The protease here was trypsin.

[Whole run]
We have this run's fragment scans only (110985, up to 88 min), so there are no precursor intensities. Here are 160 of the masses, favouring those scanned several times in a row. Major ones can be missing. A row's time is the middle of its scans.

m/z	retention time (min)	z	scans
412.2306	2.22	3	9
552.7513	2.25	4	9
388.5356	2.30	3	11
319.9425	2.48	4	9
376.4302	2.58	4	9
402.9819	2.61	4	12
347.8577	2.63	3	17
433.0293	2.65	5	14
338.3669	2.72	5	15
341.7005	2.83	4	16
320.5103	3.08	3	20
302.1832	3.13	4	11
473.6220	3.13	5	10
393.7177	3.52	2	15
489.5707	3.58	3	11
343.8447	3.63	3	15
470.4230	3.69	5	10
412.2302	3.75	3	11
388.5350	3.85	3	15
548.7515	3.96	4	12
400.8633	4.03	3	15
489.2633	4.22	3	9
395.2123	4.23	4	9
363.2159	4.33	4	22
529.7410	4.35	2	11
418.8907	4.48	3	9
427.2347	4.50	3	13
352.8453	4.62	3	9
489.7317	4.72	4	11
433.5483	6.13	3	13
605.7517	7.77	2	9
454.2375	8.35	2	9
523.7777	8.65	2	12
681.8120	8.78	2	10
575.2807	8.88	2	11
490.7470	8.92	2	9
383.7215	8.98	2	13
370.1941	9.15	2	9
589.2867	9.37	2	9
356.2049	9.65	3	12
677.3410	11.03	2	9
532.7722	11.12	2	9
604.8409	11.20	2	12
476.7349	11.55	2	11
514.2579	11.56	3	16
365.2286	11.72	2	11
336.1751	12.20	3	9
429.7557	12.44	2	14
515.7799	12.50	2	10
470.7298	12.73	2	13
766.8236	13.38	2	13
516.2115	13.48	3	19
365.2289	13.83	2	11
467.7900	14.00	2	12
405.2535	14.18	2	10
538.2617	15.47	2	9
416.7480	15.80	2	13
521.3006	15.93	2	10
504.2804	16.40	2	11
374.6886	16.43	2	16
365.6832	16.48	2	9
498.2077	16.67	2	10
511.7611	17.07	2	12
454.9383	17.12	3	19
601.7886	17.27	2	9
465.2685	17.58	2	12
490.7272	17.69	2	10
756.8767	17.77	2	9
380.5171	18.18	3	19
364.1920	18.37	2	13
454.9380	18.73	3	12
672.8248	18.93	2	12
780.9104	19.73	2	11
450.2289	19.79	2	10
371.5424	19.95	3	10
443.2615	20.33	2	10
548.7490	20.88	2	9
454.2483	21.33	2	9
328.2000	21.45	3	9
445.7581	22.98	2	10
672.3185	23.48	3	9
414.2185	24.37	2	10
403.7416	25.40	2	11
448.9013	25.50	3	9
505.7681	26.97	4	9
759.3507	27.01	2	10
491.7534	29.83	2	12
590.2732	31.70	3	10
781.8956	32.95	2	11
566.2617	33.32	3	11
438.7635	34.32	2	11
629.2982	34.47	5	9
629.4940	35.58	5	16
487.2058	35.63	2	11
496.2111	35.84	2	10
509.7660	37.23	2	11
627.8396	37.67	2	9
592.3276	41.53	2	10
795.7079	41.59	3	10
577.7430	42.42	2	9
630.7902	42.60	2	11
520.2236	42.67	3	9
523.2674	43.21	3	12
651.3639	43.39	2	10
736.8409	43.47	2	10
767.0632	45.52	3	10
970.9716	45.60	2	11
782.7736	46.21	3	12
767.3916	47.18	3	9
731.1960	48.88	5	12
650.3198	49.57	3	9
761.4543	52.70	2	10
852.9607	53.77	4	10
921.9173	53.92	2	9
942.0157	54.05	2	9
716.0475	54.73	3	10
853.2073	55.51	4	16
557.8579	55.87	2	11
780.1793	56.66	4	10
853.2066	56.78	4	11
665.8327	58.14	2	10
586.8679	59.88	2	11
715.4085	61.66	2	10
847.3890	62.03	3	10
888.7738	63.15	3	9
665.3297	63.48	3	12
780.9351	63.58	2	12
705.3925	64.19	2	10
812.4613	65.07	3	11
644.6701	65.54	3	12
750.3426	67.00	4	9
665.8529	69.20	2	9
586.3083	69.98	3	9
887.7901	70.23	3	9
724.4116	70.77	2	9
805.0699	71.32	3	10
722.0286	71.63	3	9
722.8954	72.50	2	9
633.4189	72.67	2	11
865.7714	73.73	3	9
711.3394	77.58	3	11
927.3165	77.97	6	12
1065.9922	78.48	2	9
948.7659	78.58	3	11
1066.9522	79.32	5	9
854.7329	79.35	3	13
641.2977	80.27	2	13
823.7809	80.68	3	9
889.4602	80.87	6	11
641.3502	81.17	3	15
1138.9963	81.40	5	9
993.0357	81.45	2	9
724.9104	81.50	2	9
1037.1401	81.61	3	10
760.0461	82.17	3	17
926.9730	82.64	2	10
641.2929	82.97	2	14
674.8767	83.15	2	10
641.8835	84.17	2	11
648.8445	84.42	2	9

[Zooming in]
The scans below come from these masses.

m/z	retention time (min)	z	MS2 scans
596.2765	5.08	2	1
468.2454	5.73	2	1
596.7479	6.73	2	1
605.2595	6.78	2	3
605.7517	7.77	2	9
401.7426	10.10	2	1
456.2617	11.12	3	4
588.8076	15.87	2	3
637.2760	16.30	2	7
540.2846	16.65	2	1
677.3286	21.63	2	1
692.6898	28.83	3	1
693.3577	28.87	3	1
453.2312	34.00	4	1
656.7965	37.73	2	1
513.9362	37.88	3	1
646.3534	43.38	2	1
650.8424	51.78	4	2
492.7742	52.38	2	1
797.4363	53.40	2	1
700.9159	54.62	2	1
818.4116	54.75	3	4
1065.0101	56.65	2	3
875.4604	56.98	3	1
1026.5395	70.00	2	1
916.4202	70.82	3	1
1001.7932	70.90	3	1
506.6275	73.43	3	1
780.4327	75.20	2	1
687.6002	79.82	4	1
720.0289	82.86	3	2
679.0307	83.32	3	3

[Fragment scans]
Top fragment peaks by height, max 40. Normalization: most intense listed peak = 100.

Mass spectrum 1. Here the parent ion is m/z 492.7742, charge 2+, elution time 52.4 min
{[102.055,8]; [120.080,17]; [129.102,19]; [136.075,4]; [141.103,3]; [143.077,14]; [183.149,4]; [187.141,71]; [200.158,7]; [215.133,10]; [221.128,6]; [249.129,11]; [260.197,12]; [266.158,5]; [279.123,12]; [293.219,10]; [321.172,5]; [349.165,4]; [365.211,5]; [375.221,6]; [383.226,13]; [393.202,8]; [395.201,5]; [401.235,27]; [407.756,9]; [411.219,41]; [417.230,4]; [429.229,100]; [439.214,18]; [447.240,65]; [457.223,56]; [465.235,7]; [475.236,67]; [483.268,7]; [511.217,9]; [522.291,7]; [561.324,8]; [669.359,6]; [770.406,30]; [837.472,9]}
Ion assignments:
* 260.197 = y2 +LK
* 375.221 = y3 +D
* 522.291 = y4 +F
* 669.359 = y5 +F
* 770.406 = y6 +T
* 129.102 = y1-H2O
* 187.141 = a2
* 511.217 = int TFFD
* 120.080 = F immonium
Suggested sequence: TITFFDLK
Assignment confidence: strong, 95%

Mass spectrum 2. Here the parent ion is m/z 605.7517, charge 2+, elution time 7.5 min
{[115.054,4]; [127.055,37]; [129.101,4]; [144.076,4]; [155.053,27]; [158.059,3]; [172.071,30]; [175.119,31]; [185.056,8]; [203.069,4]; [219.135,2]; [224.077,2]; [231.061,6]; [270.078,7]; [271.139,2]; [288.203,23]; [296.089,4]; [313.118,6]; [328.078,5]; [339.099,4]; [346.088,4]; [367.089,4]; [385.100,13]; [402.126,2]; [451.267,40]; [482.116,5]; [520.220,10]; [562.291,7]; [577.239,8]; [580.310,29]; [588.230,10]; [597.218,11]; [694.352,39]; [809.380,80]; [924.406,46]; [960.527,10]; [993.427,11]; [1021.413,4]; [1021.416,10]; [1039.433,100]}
Ion assignments:
* 175.119 = y1 +R
* 288.203 = y2 +L
* 451.267 = y3 +Y
* 580.310 = y4 +E
* 694.352 = y5 +N
* 809.380 = y6 +D
* 924.406 = y7 +D
* 1039.433 = y8 +N(+0.98)
* 520.220 = y8++
* 577.239 = y9++ +N
* 172.071 = b2 +GN
* 402.126 = b4 +N(+0.98)D
* 1021.416 = y8-H2O
* 385.100 = b4-NH3
* 144.076 = a2
* 231.061 = int N(+0.98)D
* 346.088 = int N(+0.98)DD
Suggested sequence: GNN(+0.98)DDNEYLR
Assignment confidence: very strong, 99%

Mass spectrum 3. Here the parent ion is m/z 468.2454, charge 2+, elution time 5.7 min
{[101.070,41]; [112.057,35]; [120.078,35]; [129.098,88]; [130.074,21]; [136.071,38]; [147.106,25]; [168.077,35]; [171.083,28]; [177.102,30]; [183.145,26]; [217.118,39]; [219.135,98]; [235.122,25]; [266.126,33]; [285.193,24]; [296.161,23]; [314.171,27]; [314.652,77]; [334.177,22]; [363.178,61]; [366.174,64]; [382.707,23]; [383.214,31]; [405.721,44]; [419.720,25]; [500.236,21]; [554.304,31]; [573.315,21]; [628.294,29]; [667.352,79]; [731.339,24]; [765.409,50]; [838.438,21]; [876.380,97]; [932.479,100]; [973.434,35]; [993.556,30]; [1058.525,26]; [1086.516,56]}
Ion assignments: no ion series assigned
Suggested sequence: not identified

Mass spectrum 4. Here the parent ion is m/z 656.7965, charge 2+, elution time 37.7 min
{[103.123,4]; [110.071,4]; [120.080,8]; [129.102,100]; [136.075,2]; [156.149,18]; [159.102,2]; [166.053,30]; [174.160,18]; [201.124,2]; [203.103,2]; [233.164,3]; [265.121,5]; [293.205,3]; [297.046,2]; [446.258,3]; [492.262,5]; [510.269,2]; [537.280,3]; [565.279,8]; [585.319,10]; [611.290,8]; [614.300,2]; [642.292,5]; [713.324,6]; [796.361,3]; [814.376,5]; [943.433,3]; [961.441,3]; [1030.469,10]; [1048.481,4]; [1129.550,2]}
Ion assignments:
* 166.053 = y1 +M(+15.99)
* 265.121 = y2 +V
* 642.292 = b5
* 713.324 = b6 +A
* 814.376 = b7 +T
* 961.441 = b8 +F
* 1048.481 = b9 +S
* 201.124 = y2-CH4SO
* 796.361 = b7-H2O
* 943.433 = b8-H2O
* 1030.469 = b9-H2O
* 233.164 = a2
* 110.071 = H immonium
* 120.080 = F immonium
Suggested sequence: LFDEHATFSVM(+15.99)
Assignment confidence: very strong, 99%

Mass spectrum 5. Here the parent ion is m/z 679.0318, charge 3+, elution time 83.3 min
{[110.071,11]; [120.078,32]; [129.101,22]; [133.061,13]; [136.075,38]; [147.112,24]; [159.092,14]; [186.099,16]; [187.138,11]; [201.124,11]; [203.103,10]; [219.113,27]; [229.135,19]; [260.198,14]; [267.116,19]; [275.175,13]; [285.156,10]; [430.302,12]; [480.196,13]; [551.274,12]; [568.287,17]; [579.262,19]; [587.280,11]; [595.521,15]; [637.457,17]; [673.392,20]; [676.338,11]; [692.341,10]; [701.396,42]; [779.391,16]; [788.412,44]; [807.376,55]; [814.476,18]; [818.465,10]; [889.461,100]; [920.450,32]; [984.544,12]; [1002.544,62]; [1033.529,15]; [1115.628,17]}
Ion assignments:
* 147.112 = y1 +K
* 260.198 = y2 +I
* 430.302 = y4 +GI
* 673.392 = y6 +NE
* 788.412 = y7 +D
* 889.461 = y8 +T
* 1002.544 = y9 +L
* 1115.628 = y10 +L
* 480.196 = b4
* 579.262 = b5 +V
* 692.341 = b6 +L
* 807.376 = b7 +D
* 920.450 = b8 +I
* 1033.529 = b9 +L
* 129.101 = y1-H2O
* 984.544 = y9-H2O
* 267.116 = a2
* 285.156 = int GQV
* 136.075 = Y immonium
Suggested sequence: YMGQVLDILLTDNEGIIK
Assignment confidence: very strong, 99%

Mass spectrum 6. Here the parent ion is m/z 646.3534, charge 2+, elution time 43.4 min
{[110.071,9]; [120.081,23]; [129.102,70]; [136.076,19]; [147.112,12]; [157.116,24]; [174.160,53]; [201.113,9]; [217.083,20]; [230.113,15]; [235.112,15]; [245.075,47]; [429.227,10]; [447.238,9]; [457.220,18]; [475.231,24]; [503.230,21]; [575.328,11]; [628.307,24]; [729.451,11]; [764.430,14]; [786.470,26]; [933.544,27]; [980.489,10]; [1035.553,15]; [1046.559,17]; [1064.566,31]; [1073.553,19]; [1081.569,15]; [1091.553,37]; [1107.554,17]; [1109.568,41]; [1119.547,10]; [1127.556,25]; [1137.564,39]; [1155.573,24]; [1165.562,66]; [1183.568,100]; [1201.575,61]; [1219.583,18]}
Ion assignments:
* 147.112 = y1 +K
* 729.451 = y7
* 786.470 = y8 +G
* 933.544 = y9 +F
* 245.075 = b2 +DE
* 129.102 = y1-H2O
* 217.083 = a2
* 120.081 = F immonium
Suggested sequence: DEIFGPVVTVSK selected as M+1
Assignment confidence: strong, 90%

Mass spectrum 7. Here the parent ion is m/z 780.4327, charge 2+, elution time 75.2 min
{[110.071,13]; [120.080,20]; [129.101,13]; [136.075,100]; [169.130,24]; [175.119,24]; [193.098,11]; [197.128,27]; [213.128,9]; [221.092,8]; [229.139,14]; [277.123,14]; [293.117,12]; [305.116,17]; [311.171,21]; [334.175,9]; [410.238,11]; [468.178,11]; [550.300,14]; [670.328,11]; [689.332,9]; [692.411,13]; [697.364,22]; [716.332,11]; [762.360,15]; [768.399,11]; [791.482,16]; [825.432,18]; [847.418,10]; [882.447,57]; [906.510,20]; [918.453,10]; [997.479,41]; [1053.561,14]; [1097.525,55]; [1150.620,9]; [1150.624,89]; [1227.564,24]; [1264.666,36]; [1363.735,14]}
Ion assignments:
* 175.119 = y1 +R
* 692.411 = y6
* 791.482 = y7 +V
* 906.510 = y8 +D
* 1053.561 = y9 +F
* 1150.624 = y10 +P
* 1264.666 = y11 +N
* 1363.735 = y12 +V
* 197.128 = b2 +VP
* 410.238 = b4 +VN
* 311.171 = int PVN
* 120.080 = F immonium
Suggested sequence: VPVNPFDVSAIVFR
Assignment confidence: very strong, 99%
Likely co-fragmented peptide: LGYETNGGAFFLDR (2+, m/z 780.38): b3 334.175, y4 550.300, y5 697.364, y6 768.399, y8 882.447

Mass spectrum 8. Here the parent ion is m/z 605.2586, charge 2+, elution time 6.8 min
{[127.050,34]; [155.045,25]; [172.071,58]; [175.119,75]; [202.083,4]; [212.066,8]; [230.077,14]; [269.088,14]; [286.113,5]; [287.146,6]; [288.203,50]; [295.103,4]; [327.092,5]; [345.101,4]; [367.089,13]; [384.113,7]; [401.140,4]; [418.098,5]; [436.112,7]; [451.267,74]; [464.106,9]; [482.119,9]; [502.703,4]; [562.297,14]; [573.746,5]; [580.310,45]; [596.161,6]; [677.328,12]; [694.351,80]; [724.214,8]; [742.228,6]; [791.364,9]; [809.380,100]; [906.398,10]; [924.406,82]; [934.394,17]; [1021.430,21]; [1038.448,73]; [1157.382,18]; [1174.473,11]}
Compared with scan 2, this peptide measures about 0.99 Da lighter. Recurring here: that scan's b2, y1, y2, y3, y4, y5, y6 and y7. Moved by the same mass: scan 2's b4 to 401.140, y8 to 1038.448.
Ion assignments:
* 175.119 = y1 +R
* 288.203 = y2 +L
* 451.267 = y3 +Y
* 580.310 = y4 +E
* 694.351 = y5 +N
* 809.380 = y6 +D
* 924.406 = y7 +D
* 1038.448 = y8 +N
* 172.071 = b2 +GN
* 286.113 = b3 +N
* 401.140 = b4 +D
* 562.297 = y4-H2O
* 677.328 = y5-NH3
* 791.364 = y6-H2O
* 906.398 = y7-H2O
* 1021.430 = y8-NH3
* 155.045 = b2-NH3
* 269.088 = b3-NH3
* 384.113 = b4-NH3
* 742.228 = b7-NH3
* 202.083 = int ND-CO
* 230.077 = int ND
* 345.101 = int NDD
Suggested sequence: GNNDDNEYLR
Assignment confidence: very strong, 99%

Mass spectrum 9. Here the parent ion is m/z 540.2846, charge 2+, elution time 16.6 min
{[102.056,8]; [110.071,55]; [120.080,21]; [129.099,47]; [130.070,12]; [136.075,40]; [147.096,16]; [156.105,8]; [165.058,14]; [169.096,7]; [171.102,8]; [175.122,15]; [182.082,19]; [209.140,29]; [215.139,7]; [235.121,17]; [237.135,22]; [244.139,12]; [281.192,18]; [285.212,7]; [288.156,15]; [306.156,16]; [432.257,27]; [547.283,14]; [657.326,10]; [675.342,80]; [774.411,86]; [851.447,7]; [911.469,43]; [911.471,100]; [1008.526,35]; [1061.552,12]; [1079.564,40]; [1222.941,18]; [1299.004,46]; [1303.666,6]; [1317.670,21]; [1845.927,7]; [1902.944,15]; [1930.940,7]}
Ion assignments:
* 175.122 = y1 +R
* 432.257 = y4 +GSI
* 547.283 = y5 +D
* 675.342 = y6 +Q
* 774.411 = y7 +V
* 911.469 = y8 +H
* 1008.526 = y9 +P
* 169.096 = b2 +AP
* 306.156 = b3 +H
* 657.326 = y6-H2O
* 1079.564 = precursor
* 110.071 = H immonium
Suggested sequence: APHVQDGSIR
Assignment confidence: very strong, 99%

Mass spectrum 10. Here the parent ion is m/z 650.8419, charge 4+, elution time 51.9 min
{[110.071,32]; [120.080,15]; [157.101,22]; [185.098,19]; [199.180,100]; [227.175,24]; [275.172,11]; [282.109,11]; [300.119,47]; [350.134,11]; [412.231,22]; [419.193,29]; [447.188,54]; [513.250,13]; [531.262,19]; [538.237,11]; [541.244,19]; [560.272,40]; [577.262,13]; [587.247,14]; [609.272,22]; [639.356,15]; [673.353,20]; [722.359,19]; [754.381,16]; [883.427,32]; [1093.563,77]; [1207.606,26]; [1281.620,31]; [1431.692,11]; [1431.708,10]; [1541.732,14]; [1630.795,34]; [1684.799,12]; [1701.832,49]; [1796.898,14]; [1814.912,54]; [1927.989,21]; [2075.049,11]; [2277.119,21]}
Ion assignments:
* 275.172 = y2 +QK
* 412.231 = y3 +H
* 639.356 = y5 +NL
* 754.381 = y6 +D
* 883.427 = y7 +E
* 1093.563 = y9 +PI
* 1207.606 = y10 +N
* 1431.692 = y12 +SH
* 1630.795 = y14 +AQ
* 1701.832 = y15 +A
* 1814.912 = y16 +L
* 1927.989 = y17 +I
* 2075.049 = y18 +F
* 2277.119 = y20 +SD
* 227.175 = b2 +LI
* 673.353 = b6
* 1541.732 = y13-H2O
* 1684.799 = y15-NH3
* 1796.898 = y16-H2O
* 199.180 = a2
* 282.109 = int PSD-H2O
* 300.119 = int PSD
* 350.134 = int SDF
* 447.188 = int PSDF
* 560.272 = int PSDFI
* 110.071 = H immonium
* 120.080 = F immonium
Suggested sequence: LIPSDFILAAQSHNPIEDNLHQK
Assignment confidence: very strong, 99%

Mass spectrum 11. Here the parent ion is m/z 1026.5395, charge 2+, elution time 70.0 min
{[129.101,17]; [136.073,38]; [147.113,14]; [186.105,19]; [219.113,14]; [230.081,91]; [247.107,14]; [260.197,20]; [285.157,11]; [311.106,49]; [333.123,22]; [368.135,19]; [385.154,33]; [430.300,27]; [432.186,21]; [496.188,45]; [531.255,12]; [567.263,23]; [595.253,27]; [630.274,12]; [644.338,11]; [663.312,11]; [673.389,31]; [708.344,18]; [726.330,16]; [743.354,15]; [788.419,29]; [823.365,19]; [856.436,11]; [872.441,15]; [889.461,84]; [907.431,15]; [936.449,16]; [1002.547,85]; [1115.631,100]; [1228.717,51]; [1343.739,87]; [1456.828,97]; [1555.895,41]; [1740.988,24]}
Ion assignments:
* 147.113 = y1 +K
* 260.197 = y2 +I
* 430.300 = y4 +GI
* 673.389 = y6 +NE
* 788.419 = y7 +D
* 889.461 = y8 +T
* 1002.547 = y9 +L
* 1115.631 = y10 +L
* 1228.717 = y11 +I
* 1343.739 = y12 +D
* 1456.828 = y13 +L
* 1555.895 = y14 +V
* 1740.988 = y16 +GQ
* 311.106 = b2 +YM(+15.99)
* 496.188 = b4 +GQ
* 595.253 = b5 +V
* 708.344 = b6 +L
* 823.365 = b7 +D
* 936.449 = b8 +I
* 129.101 = y1-H2O
* 872.441 = y8-NH3
* 247.107 = b2-CH4SO
* 432.186 = b4-CH4SO
* 531.255 = b5-CH4SO
* 644.338 = b6-CH4SO
* 567.263 = a5
* 285.157 = int GQV
* 333.123 = int M(+15.99)GQ
Suggested sequence: YM(+15.99)GQVLDILLTDNEGIIK selected as M+1
Assignment confidence: very strong, 99%

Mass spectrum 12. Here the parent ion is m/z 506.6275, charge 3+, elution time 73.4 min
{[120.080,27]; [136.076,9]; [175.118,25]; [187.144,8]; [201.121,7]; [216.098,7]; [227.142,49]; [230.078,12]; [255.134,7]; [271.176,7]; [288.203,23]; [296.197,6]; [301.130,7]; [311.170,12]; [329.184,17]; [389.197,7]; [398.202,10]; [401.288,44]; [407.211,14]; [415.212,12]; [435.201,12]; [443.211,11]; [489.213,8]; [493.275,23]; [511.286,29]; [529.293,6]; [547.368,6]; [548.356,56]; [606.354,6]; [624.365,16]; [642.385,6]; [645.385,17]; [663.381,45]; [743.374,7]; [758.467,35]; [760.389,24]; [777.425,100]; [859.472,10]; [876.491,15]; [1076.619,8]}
Ion assignments:
* 175.118 = y1 +R
* 288.203 = y2 +I
* 401.288 = y3 +I
* 548.356 = y4 +F
* 663.381 = y5 +D
* 777.425 = y6 +N
* 876.491 = y7 +V
* 1076.619 = y9 +SL
* 329.184 = b3 +INT
* 529.293 = b5 +LS
* 642.385 = b6 +L
* 271.176 = y2-NH3
* 760.389 = y6-NH3
* 859.472 = y7-NH3
* 311.170 = b3-H2O
* 511.286 = b5-H2O
* 624.365 = b6-H2O
* 216.098 = int NT
* 230.078 = int ND
* 120.080 = F immonium
Suggested sequence: INTLSLVNDFIIR
Assignment confidence: very strong, 99%

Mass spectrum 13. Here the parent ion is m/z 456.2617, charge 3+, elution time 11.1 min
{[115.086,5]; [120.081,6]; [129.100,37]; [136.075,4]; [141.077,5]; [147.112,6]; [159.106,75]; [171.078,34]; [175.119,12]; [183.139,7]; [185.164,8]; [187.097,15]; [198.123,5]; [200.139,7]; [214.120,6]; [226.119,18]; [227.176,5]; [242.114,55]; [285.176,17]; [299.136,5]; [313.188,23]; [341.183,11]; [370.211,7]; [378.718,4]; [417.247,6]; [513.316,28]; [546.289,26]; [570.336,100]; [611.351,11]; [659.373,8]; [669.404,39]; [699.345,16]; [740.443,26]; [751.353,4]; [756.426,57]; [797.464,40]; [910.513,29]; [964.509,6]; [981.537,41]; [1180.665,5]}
Ion assignments:
* 175.119 = y1 +R
* 417.247 = y3 +LE
* 546.289 = y4 +E
* 659.373 = y5 +I
* 756.426 = y6 +P
* 378.718 = y6++
* 981.537 = y8 +PQ
* 1180.665 = y10 +AK
* 611.351 = b6
* 964.509 = y8-NH3
Suggested sequence: SVAKPQPIELER
Assignment confidence: very strong, 99%

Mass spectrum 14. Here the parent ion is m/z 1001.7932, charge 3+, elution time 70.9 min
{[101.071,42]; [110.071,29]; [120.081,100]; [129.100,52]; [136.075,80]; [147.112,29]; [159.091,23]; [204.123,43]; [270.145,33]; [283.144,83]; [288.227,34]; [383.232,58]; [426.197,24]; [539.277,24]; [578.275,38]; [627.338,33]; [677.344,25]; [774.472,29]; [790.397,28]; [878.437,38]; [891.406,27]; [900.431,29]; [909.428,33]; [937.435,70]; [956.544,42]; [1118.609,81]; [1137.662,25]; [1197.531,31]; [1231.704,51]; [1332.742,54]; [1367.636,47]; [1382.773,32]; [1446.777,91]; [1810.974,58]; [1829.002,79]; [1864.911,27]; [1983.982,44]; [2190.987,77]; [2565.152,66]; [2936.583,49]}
Ion assignments:
* 147.112 = y1 +K
* 578.275 = y6
* 677.344 = y7 +V
* 1197.531 = y11
* 1367.636 = y13 +GI
* 2190.987 = y19
* 2565.152 = y23
* 129.100 = y1-H2O
* 283.144 = a2
* 101.071 = Q immonium
* 110.071 = H immonium
* 120.081 = F immonium
* 136.075 = Y immonium
* 159.091 = W immonium
Suggested sequence: FYQGGFIWEWANHGIEFEDVSTADGK
Assignment confidence: strong, 90%

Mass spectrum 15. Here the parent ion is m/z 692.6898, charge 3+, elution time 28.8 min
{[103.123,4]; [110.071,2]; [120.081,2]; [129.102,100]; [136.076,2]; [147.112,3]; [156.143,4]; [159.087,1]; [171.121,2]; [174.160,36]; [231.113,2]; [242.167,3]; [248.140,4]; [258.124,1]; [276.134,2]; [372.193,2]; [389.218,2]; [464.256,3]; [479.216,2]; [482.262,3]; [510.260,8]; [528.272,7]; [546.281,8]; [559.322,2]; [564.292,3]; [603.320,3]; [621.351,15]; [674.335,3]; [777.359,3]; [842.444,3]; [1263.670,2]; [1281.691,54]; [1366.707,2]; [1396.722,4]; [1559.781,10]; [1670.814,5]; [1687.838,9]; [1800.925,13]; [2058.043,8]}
Ion assignments:
* 559.322 = y5
* 842.444 = y8 +PGE
* 1281.691 = y12
* 1396.722 = y13 +D
* 1559.781 = y14 +Y
* 1687.838 = y15 +Q
* 1800.925 = y16 +L
* 276.134 = b2 +QF
* 389.218 = b3 +L
* 1263.670 = y12-H2O
* 1670.814 = y15-NH3
* 258.124 = b2-H2O
* 372.193 = b3-NH3
* 777.359 = b6-H2O
* 248.140 = a2
* 120.081 = F immonium
* 136.076 = Y immonium
Suggested sequence: QFLQYDPSVRPGEPTVSR
Assignment confidence: strong, 90%

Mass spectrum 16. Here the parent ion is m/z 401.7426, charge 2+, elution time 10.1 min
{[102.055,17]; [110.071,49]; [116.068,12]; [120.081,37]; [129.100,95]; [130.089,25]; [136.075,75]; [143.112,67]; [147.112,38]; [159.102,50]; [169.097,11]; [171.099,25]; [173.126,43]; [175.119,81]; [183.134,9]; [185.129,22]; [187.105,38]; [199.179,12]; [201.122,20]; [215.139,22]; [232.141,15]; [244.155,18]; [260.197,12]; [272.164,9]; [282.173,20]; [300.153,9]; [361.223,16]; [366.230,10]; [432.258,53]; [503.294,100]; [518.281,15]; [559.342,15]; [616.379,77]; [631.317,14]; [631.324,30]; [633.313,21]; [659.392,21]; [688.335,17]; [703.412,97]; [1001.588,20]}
Ion assignments:
* 175.119 = y1 +R
* 361.223 = y3 +VS
* 432.258 = y4 +A
* 503.294 = y5 +A
* 616.379 = y6 +L
* 703.412 = y7 +S
* 187.105 = b2 +VS
* 169.097 = b2-H2O
Suggested sequence: VSLAAVSR
Assignment confidence: very strong, 99%

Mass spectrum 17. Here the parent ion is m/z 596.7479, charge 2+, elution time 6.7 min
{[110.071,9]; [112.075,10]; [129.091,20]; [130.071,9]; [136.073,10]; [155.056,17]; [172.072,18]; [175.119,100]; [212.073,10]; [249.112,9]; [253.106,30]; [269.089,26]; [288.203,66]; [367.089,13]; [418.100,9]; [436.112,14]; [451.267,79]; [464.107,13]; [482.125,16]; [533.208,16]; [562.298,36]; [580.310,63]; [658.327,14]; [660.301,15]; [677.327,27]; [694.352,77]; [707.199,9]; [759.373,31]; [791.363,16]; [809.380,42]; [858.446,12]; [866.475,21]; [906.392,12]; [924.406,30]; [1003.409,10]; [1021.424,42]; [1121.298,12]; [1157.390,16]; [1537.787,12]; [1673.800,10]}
Relative to scan 8, the neutral mass is about 17.02 Da lighter. Shared peaks include that scan's b2, y1, y2, y3, y4, y5, y6 and y7. Shifted by that mass: scan 8's b3 to 269.089, y8 to 1021.424.
Ion assignments:
* 175.119 = y1 +R
* 288.203 = y2 +L
* 451.267 = y3 +Y
* 580.310 = y4 +E
* 694.352 = y5 +N
* 809.380 = y6 +D
* 924.406 = y7 +D
* 1021.424 = y8 +N(-17.03)
* 172.072 = b2 +GN
* 269.089 = b3 +N(-17.03)
* 562.298 = y4-H2O
* 677.327 = y5-NH3
* 791.363 = y6-H2O
* 906.392 = y7-H2O
* 1003.409 = y8-H2O
* 367.089 = b4-NH3
* 136.073 = Y immonium
Suggested sequence: GNN(-17.03)DDNEYLR
Assignment confidence: strong, 90%

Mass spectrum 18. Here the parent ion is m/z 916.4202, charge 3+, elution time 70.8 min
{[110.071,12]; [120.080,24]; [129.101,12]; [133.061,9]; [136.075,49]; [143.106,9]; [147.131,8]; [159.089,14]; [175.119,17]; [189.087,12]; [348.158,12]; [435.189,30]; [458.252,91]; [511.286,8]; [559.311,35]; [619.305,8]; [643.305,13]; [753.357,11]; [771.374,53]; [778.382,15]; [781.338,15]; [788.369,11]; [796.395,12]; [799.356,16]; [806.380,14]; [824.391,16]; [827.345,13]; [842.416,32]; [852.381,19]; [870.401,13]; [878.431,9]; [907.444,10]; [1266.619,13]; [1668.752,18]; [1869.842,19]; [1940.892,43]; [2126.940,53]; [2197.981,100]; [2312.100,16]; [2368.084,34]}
Ion assignments: no ion series assigned
Suggested sequence: not identified

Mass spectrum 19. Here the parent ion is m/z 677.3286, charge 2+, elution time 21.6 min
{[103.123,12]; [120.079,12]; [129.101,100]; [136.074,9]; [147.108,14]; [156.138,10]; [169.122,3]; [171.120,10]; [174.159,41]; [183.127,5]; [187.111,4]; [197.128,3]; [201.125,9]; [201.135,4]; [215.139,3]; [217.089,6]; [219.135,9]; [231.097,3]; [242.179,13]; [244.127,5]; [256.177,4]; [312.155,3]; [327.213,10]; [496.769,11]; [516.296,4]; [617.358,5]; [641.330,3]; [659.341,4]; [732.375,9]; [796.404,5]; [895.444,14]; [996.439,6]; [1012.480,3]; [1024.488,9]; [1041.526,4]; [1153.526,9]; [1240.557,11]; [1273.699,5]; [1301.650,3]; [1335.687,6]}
Ion assignments:
* 617.358 = y5
* 732.375 = y6 +D
* 895.444 = y7 +Y
* 1024.488 = y8 +E
* 1153.526 = y9 +E
* 1240.557 = y10 +S
* 201.125 = b2 +LS
* 129.101 = y1-H2O
* 312.155 = b3-H2O
* 136.074 = Y immonium
Suggested sequence: LSEEYDEEVLK
Assignment confidence: strong, 85%

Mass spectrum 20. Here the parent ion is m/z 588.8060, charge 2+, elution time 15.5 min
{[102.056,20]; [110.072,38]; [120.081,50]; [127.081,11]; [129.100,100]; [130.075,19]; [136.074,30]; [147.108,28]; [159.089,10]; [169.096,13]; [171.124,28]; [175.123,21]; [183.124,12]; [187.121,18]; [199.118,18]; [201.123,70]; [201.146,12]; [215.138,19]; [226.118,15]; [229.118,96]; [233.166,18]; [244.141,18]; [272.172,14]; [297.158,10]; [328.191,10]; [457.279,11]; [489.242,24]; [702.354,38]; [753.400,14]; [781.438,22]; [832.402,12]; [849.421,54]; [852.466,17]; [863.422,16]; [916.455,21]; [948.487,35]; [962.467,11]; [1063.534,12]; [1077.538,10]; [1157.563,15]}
Ion assignments:
* 489.242 = y4
* 702.354 = y6 +NV
* 849.421 = y7 +F
* 948.487 = y8 +V
* 1077.538 = y9 +E
* 229.118 = b2 +VE
* 328.191 = b3 +V
* 916.455 = b8
* 832.402 = y7-NH3
* 201.123 = a2
* 102.056 = E immonium
* 120.081 = F immonium
Suggested sequence: VEVFNVNNNK
Assignment confidence: very strong, 99%

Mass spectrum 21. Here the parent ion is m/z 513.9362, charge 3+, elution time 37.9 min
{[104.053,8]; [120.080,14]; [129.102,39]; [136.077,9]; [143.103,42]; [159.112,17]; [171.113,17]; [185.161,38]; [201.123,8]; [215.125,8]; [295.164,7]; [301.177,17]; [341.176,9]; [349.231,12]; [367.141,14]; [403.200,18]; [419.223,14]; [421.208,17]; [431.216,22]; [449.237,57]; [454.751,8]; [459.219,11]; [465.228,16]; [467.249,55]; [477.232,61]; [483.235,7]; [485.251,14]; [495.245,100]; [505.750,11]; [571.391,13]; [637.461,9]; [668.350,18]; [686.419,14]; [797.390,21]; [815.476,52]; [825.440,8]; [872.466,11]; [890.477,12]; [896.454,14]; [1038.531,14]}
Ion assignments:
* 668.350 = y6
* 797.390 = y7 +E
* 896.454 = y8 +V
* 1038.531 = y10 +AA
* 171.113 = b2 +AV
* 872.466 = b9
* 104.053 = M immonium
Suggested sequence: AVMSIAAVEGLDAHR
Assignment confidence: strong, 90%

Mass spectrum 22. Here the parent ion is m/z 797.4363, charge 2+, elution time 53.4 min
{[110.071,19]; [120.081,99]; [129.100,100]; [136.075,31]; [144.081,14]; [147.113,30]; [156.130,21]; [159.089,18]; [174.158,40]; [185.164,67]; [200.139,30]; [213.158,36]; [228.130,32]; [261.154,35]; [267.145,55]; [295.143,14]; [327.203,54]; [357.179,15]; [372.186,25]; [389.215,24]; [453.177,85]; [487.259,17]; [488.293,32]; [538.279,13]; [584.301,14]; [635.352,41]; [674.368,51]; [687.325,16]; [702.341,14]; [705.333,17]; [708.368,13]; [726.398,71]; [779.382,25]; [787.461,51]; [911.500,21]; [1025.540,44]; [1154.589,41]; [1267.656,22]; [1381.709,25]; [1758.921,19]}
Ion assignments:
* 147.113 = y1 +K
* 261.154 = y2 +N
* 389.215 = y3 +Q
* 635.352 = y5 +FV
* 911.500 = y7 +LY
* 1025.540 = y8 +N
* 1154.589 = y9 +E
* 1267.656 = y10 +L
* 1381.709 = y11 +N
* 213.158 = b2 +LV
* 327.203 = b3 +N
* 129.100 = y1-H2O
* 372.186 = y3-NH3
* 185.164 = a2
* 357.179 = int NLE
* 120.081 = F immonium
* 136.075 = Y immonium
Suggested sequence: LVNLENLYFVQNK
Assignment confidence: very strong, 99%

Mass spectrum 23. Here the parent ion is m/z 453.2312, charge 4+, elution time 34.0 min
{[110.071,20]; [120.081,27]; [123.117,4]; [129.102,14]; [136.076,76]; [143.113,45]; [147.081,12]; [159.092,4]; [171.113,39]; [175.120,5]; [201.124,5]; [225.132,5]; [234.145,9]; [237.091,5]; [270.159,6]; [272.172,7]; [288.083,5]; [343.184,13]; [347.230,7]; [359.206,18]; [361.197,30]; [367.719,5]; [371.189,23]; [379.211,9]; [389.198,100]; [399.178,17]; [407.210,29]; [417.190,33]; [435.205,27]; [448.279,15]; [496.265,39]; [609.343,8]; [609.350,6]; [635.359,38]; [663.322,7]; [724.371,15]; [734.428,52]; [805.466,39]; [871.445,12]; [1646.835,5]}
Ion assignments:
* 175.120 = y1 +R
* 272.172 = y2 +P
* 359.206 = y3 +S
* 496.265 = y4 +H
* 609.350 = y5 +I
* 724.371 = y6 +D
* 871.445 = y7 +F
* 1646.835 = y15
* 110.071 = H immonium
* 120.081 = F immonium
* 136.076 = Y immonium
Suggested sequence: YPNHSGLGLFDIHSPR
Assignment confidence: very strong, 99%

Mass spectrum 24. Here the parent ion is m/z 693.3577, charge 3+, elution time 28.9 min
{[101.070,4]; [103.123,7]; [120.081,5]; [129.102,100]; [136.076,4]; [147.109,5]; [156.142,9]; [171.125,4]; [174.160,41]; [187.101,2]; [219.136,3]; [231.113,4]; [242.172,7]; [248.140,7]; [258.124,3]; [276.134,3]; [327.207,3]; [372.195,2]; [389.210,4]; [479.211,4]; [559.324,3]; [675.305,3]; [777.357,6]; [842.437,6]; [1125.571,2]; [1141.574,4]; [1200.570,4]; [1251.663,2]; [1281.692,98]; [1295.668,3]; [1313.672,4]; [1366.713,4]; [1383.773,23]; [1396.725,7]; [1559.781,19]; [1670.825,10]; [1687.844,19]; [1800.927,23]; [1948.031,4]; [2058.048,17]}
Ion assignments:
* 559.324 = y5
* 842.437 = y8 +PGE
* 1281.692 = y12
* 1396.725 = y13 +D
* 1559.781 = y14 +Y
* 1687.844 = y15 +Q
* 1800.927 = y16 +L
* 276.134 = b2 +QF
* 1670.825 = y15-NH3
* 258.124 = b2-H2O
* 372.195 = b3-NH3
* 777.357 = b6-H2O
* 1313.672 = b11-H2O
* 101.070 = a1
* 248.140 = a2
* 120.081 = F immonium
* 136.076 = Y immonium
Suggested sequence: QFLQYDPSVRPGEPTVSR selected as M+2
Assignment confidence: strong, 90%

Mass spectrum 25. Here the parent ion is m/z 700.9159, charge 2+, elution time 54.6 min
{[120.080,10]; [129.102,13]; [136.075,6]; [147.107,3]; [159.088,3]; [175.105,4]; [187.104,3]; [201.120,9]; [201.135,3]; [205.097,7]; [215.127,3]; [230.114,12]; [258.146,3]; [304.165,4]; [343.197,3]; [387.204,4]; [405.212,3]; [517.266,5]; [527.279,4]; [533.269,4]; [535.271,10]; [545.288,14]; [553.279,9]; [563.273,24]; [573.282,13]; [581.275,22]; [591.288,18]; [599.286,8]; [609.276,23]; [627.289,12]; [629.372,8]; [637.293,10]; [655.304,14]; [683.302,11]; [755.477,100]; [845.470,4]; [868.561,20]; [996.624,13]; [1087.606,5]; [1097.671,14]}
Ion assignments:
* 755.477 = y7
* 868.561 = y8 +I
* 996.624 = y9 +Q
* 1097.671 = y10 +T
* 205.097 = b2 +FG
* 304.165 = b3 +V
* 405.212 = b4 +T
* 533.269 = b5 +Q
* 387.204 = b4-H2O
* 258.146 = int GVT
* 343.197 = int TQI
* 120.080 = F immonium
Suggested sequence: FGVTQIPTLVAVR
Assignment confidence: strong, 90%

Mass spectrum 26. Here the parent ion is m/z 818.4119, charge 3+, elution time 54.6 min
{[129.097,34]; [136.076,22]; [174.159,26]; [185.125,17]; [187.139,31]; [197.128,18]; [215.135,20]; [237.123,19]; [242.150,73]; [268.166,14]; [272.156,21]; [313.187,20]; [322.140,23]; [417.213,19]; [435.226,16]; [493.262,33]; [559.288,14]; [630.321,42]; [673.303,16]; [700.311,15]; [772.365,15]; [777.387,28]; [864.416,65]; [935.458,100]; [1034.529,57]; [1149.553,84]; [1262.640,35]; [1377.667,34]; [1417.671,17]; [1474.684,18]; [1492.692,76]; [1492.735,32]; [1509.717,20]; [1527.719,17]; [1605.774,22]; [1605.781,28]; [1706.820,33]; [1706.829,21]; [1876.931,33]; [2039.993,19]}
Ion assignments:
* 493.262 = y5
* 630.321 = y6 +H
* 777.387 = y7 +F
* 864.416 = y8 +S
* 935.458 = y9 +A
* 1034.529 = y10 +V
* 1149.553 = y11 +D
* 1262.640 = y12 +L
* 1377.667 = y13 +D
* 1492.692 = y14 +D
* 1605.774 = y15 +I
* 1706.820 = y16 +T
* 1876.931 = y18 +GL
* 2039.993 = y19 +Y
* 242.150 = b3 +GAL
* 313.187 = b4 +A
* 1474.684 = y14-H2O
* 559.288 = b6-H2O
* 322.140 = int TYG
* 435.226 = int TYGL
* 136.076 = Y immonium
Suggested sequence: GALATYGLTIDDLDVASFHGTSTK
Assignment confidence: very strong, 99%

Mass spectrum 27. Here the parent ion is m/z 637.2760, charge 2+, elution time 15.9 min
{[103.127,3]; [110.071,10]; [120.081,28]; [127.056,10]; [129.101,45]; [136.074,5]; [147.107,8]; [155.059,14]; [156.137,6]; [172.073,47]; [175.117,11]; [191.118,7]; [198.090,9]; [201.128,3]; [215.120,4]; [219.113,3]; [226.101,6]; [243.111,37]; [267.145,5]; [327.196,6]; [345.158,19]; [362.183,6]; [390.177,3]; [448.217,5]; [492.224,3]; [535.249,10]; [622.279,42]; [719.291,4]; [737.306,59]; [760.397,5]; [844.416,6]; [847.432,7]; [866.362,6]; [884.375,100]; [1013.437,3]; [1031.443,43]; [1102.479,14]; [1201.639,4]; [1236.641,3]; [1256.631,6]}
Ion assignments:
* 175.117 = y1 +R
* 448.217 = y4 +SGE
* 535.249 = y5 +S
* 622.279 = y6 +S
* 737.306 = y7 +D
* 884.375 = y8 +F
* 1031.443 = y9 +F
* 1102.479 = y10 +A
* 172.073 = b2 +GN
* 243.111 = b3 +A
* 390.177 = b4 +F
* 719.291 = y7-H2O
* 866.362 = y8-H2O
* 1013.437 = y9-H2O
* 362.183 = a4
* 191.118 = int AF-CO
* 219.113 = int AF
* 120.081 = F immonium
Suggested sequence: GNAFFDSSSGER
Assignment confidence: very strong, 99%

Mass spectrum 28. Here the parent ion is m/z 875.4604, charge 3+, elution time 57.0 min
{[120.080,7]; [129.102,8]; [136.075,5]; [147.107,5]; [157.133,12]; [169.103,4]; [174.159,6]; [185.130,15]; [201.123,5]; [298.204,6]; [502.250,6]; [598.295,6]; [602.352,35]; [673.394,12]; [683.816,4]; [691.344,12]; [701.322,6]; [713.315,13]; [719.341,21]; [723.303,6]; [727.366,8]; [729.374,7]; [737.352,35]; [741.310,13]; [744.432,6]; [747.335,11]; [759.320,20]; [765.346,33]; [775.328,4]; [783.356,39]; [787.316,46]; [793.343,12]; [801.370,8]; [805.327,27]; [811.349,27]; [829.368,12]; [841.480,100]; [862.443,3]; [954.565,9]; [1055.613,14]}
Ion assignments:
* 602.352 = y6
* 673.394 = y7 +A
* 744.432 = y8 +A
* 841.480 = y9 +P
* 954.565 = y10 +L
* 1055.613 = y11 +T
* 185.130 = b2 +AI
* 862.443 = b9
* 129.102 = y1-H2O
* 157.133 = a2
* 120.080 = F immonium
* 136.075 = Y immonium
Suggested sequence: AIISGSADFYSNTGALTLPAAPGSLTK selected as M+1
Assignment confidence: strong, 90%

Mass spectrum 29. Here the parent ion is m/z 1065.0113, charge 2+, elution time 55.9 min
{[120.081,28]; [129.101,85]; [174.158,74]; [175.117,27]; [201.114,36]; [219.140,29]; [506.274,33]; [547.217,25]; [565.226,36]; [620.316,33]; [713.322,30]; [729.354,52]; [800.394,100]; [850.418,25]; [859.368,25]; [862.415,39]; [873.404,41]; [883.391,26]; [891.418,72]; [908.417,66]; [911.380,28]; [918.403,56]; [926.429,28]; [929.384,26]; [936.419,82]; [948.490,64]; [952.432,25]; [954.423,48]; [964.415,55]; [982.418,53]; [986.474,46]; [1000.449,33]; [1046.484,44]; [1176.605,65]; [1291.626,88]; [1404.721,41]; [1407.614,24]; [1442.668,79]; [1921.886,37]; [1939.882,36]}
Ion assignments:
* 175.117 = y1 +R
* 506.274 = y4 +PYA
* 620.316 = y5 +N
* 948.490 = y9
* 1176.605 = y11 +IN(+0.98)
* 1291.626 = y12 +D
* 1404.721 = y13 +L
* 1046.484 = y10-NH3
* 120.081 = F immonium
Suggested sequence: VFAEDYLDIN(+0.98)GSAINPYAR
Assignment confidence: strong, 90%

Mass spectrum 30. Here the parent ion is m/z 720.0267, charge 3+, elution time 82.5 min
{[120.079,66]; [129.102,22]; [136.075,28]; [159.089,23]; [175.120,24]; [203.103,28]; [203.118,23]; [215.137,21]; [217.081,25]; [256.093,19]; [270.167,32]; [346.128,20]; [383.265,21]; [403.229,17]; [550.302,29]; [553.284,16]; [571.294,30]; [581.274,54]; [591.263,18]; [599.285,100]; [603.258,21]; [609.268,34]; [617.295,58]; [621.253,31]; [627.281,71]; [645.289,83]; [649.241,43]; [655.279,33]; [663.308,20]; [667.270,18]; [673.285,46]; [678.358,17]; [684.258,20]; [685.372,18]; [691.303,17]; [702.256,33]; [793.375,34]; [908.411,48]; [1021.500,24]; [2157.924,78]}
Ion assignments:
* 175.120 = y1 +R
* 403.229 = y3 +ID
* 550.302 = y4 +F
* 678.358 = y5 +Q
* 793.375 = y6 +D
* 908.411 = y7 +D
* 1021.500 = y8 +L
* 383.265 = b4
* 120.079 = F immonium
* 136.075 = Y immonium
Suggested sequence: LGVLIYEMSELDDQFIDR selected as M+2
Assignment confidence: strong, 90%

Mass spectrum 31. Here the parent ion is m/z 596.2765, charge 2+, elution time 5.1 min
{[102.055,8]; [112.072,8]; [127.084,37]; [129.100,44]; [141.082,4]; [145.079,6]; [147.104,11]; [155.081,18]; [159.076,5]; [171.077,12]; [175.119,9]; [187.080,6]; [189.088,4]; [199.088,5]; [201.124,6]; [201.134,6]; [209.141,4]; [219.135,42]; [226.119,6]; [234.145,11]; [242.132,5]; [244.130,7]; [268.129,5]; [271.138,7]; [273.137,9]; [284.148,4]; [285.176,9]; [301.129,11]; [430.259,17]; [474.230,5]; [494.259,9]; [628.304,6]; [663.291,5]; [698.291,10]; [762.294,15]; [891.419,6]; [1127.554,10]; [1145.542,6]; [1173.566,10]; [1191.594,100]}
Ion assignments:
* 234.145 = y2 +SK
* 430.259 = y4 +PV
* 891.419 = y8
* 301.129 = b2 +HY
* 762.294 = b6
* 698.291 = b6-CH4SO
* 273.137 = a2
Suggested sequence: HYQAM(+15.99)DPVSK
Assignment confidence: weak, 40%

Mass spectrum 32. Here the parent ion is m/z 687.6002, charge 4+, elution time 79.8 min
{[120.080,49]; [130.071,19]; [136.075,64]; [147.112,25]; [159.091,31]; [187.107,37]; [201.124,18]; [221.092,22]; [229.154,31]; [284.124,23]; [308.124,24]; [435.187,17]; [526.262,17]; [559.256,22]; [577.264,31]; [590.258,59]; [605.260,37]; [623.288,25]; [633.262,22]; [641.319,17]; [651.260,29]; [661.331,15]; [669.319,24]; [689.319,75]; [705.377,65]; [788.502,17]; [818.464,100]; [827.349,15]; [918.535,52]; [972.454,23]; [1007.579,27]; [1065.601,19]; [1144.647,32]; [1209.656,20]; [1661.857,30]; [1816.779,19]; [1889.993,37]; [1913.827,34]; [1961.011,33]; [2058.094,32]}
Ion assignments:
* 147.112 = y1 +K
* 1007.579 = y9
* 1144.647 = y10 +H
* 1661.857 = y14
* 1889.993 = y16 +DL
* 1961.011 = y17 +A
* 2058.094 = y18 +P
* 590.258 = b6
* 689.319 = b7 +V
* 972.454 = b10 +PAD
* 229.154 = y2-NH3
* 661.331 = a7
* 284.124 = int PAD
* 120.080 = F immonium
Suggested sequence: KGSMADVPADLM(+15.99)EQIHGLETLFTVK selected as M+1
Assignment confidence: strong, 90%

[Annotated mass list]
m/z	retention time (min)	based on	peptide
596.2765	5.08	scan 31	HYQAM(+15.99)DPVSK (only a guess)
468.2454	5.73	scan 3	no label
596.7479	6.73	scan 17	GNN(-17.03)DDNEYLR
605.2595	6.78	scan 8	GNNDDNEYLR
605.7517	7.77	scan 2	GNN(+0.98)DDNEYLR
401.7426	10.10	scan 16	VSLAAVSR
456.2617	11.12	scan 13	SVAKPQPIELER
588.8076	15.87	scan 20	VEVFNVNNNK
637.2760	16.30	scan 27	GNAFFDSSSGER
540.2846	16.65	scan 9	APHVQDGSIR
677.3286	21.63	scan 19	LSEEYDEEVLK
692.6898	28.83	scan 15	QFLQYDPSVRPGEPTVSR
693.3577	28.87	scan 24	QFLQYDPSVRPGEPTVSR selected as M+2
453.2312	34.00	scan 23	YPNHSGLGLFDIHSPR
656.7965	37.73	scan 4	LFDEHATFSVM(+15.99)
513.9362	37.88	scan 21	AVMSIAAVEGLDAHR
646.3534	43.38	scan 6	DEIFGPVVTVSK selected as M+1
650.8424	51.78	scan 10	LIPSDFILAAQSHNPIEDNLHQK
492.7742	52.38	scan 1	TITFFDLK
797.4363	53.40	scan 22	LVNLENLYFVQNK
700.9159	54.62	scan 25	FGVTQIPTLVAVR
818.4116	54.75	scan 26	GALATYGLTIDDLDVASFHGTSTK
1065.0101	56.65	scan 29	VFAEDYLDIN(+0.98)GSAINPYAR
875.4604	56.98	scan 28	AIISGSADFYSNTGALTLPAAPGSLTK selected as M+1
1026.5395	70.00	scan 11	YM(+15.99)GQVLDILLTDNEGIIK selected as M+1
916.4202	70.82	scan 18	no label
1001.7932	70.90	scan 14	FYQGGFIWEWANHGIEFEDVSTADGK
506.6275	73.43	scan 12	INTLSLVNDFIIR
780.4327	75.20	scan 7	VPVNPFDVSAIVFR
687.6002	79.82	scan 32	KGSMADVPADLM(+15.99)EQIHGLETLFTVK selected as M+1
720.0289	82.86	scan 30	LGVLIYEMSELDDQFIDR selected as M+2
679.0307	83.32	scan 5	YMGQVLDILLTDNEGIIK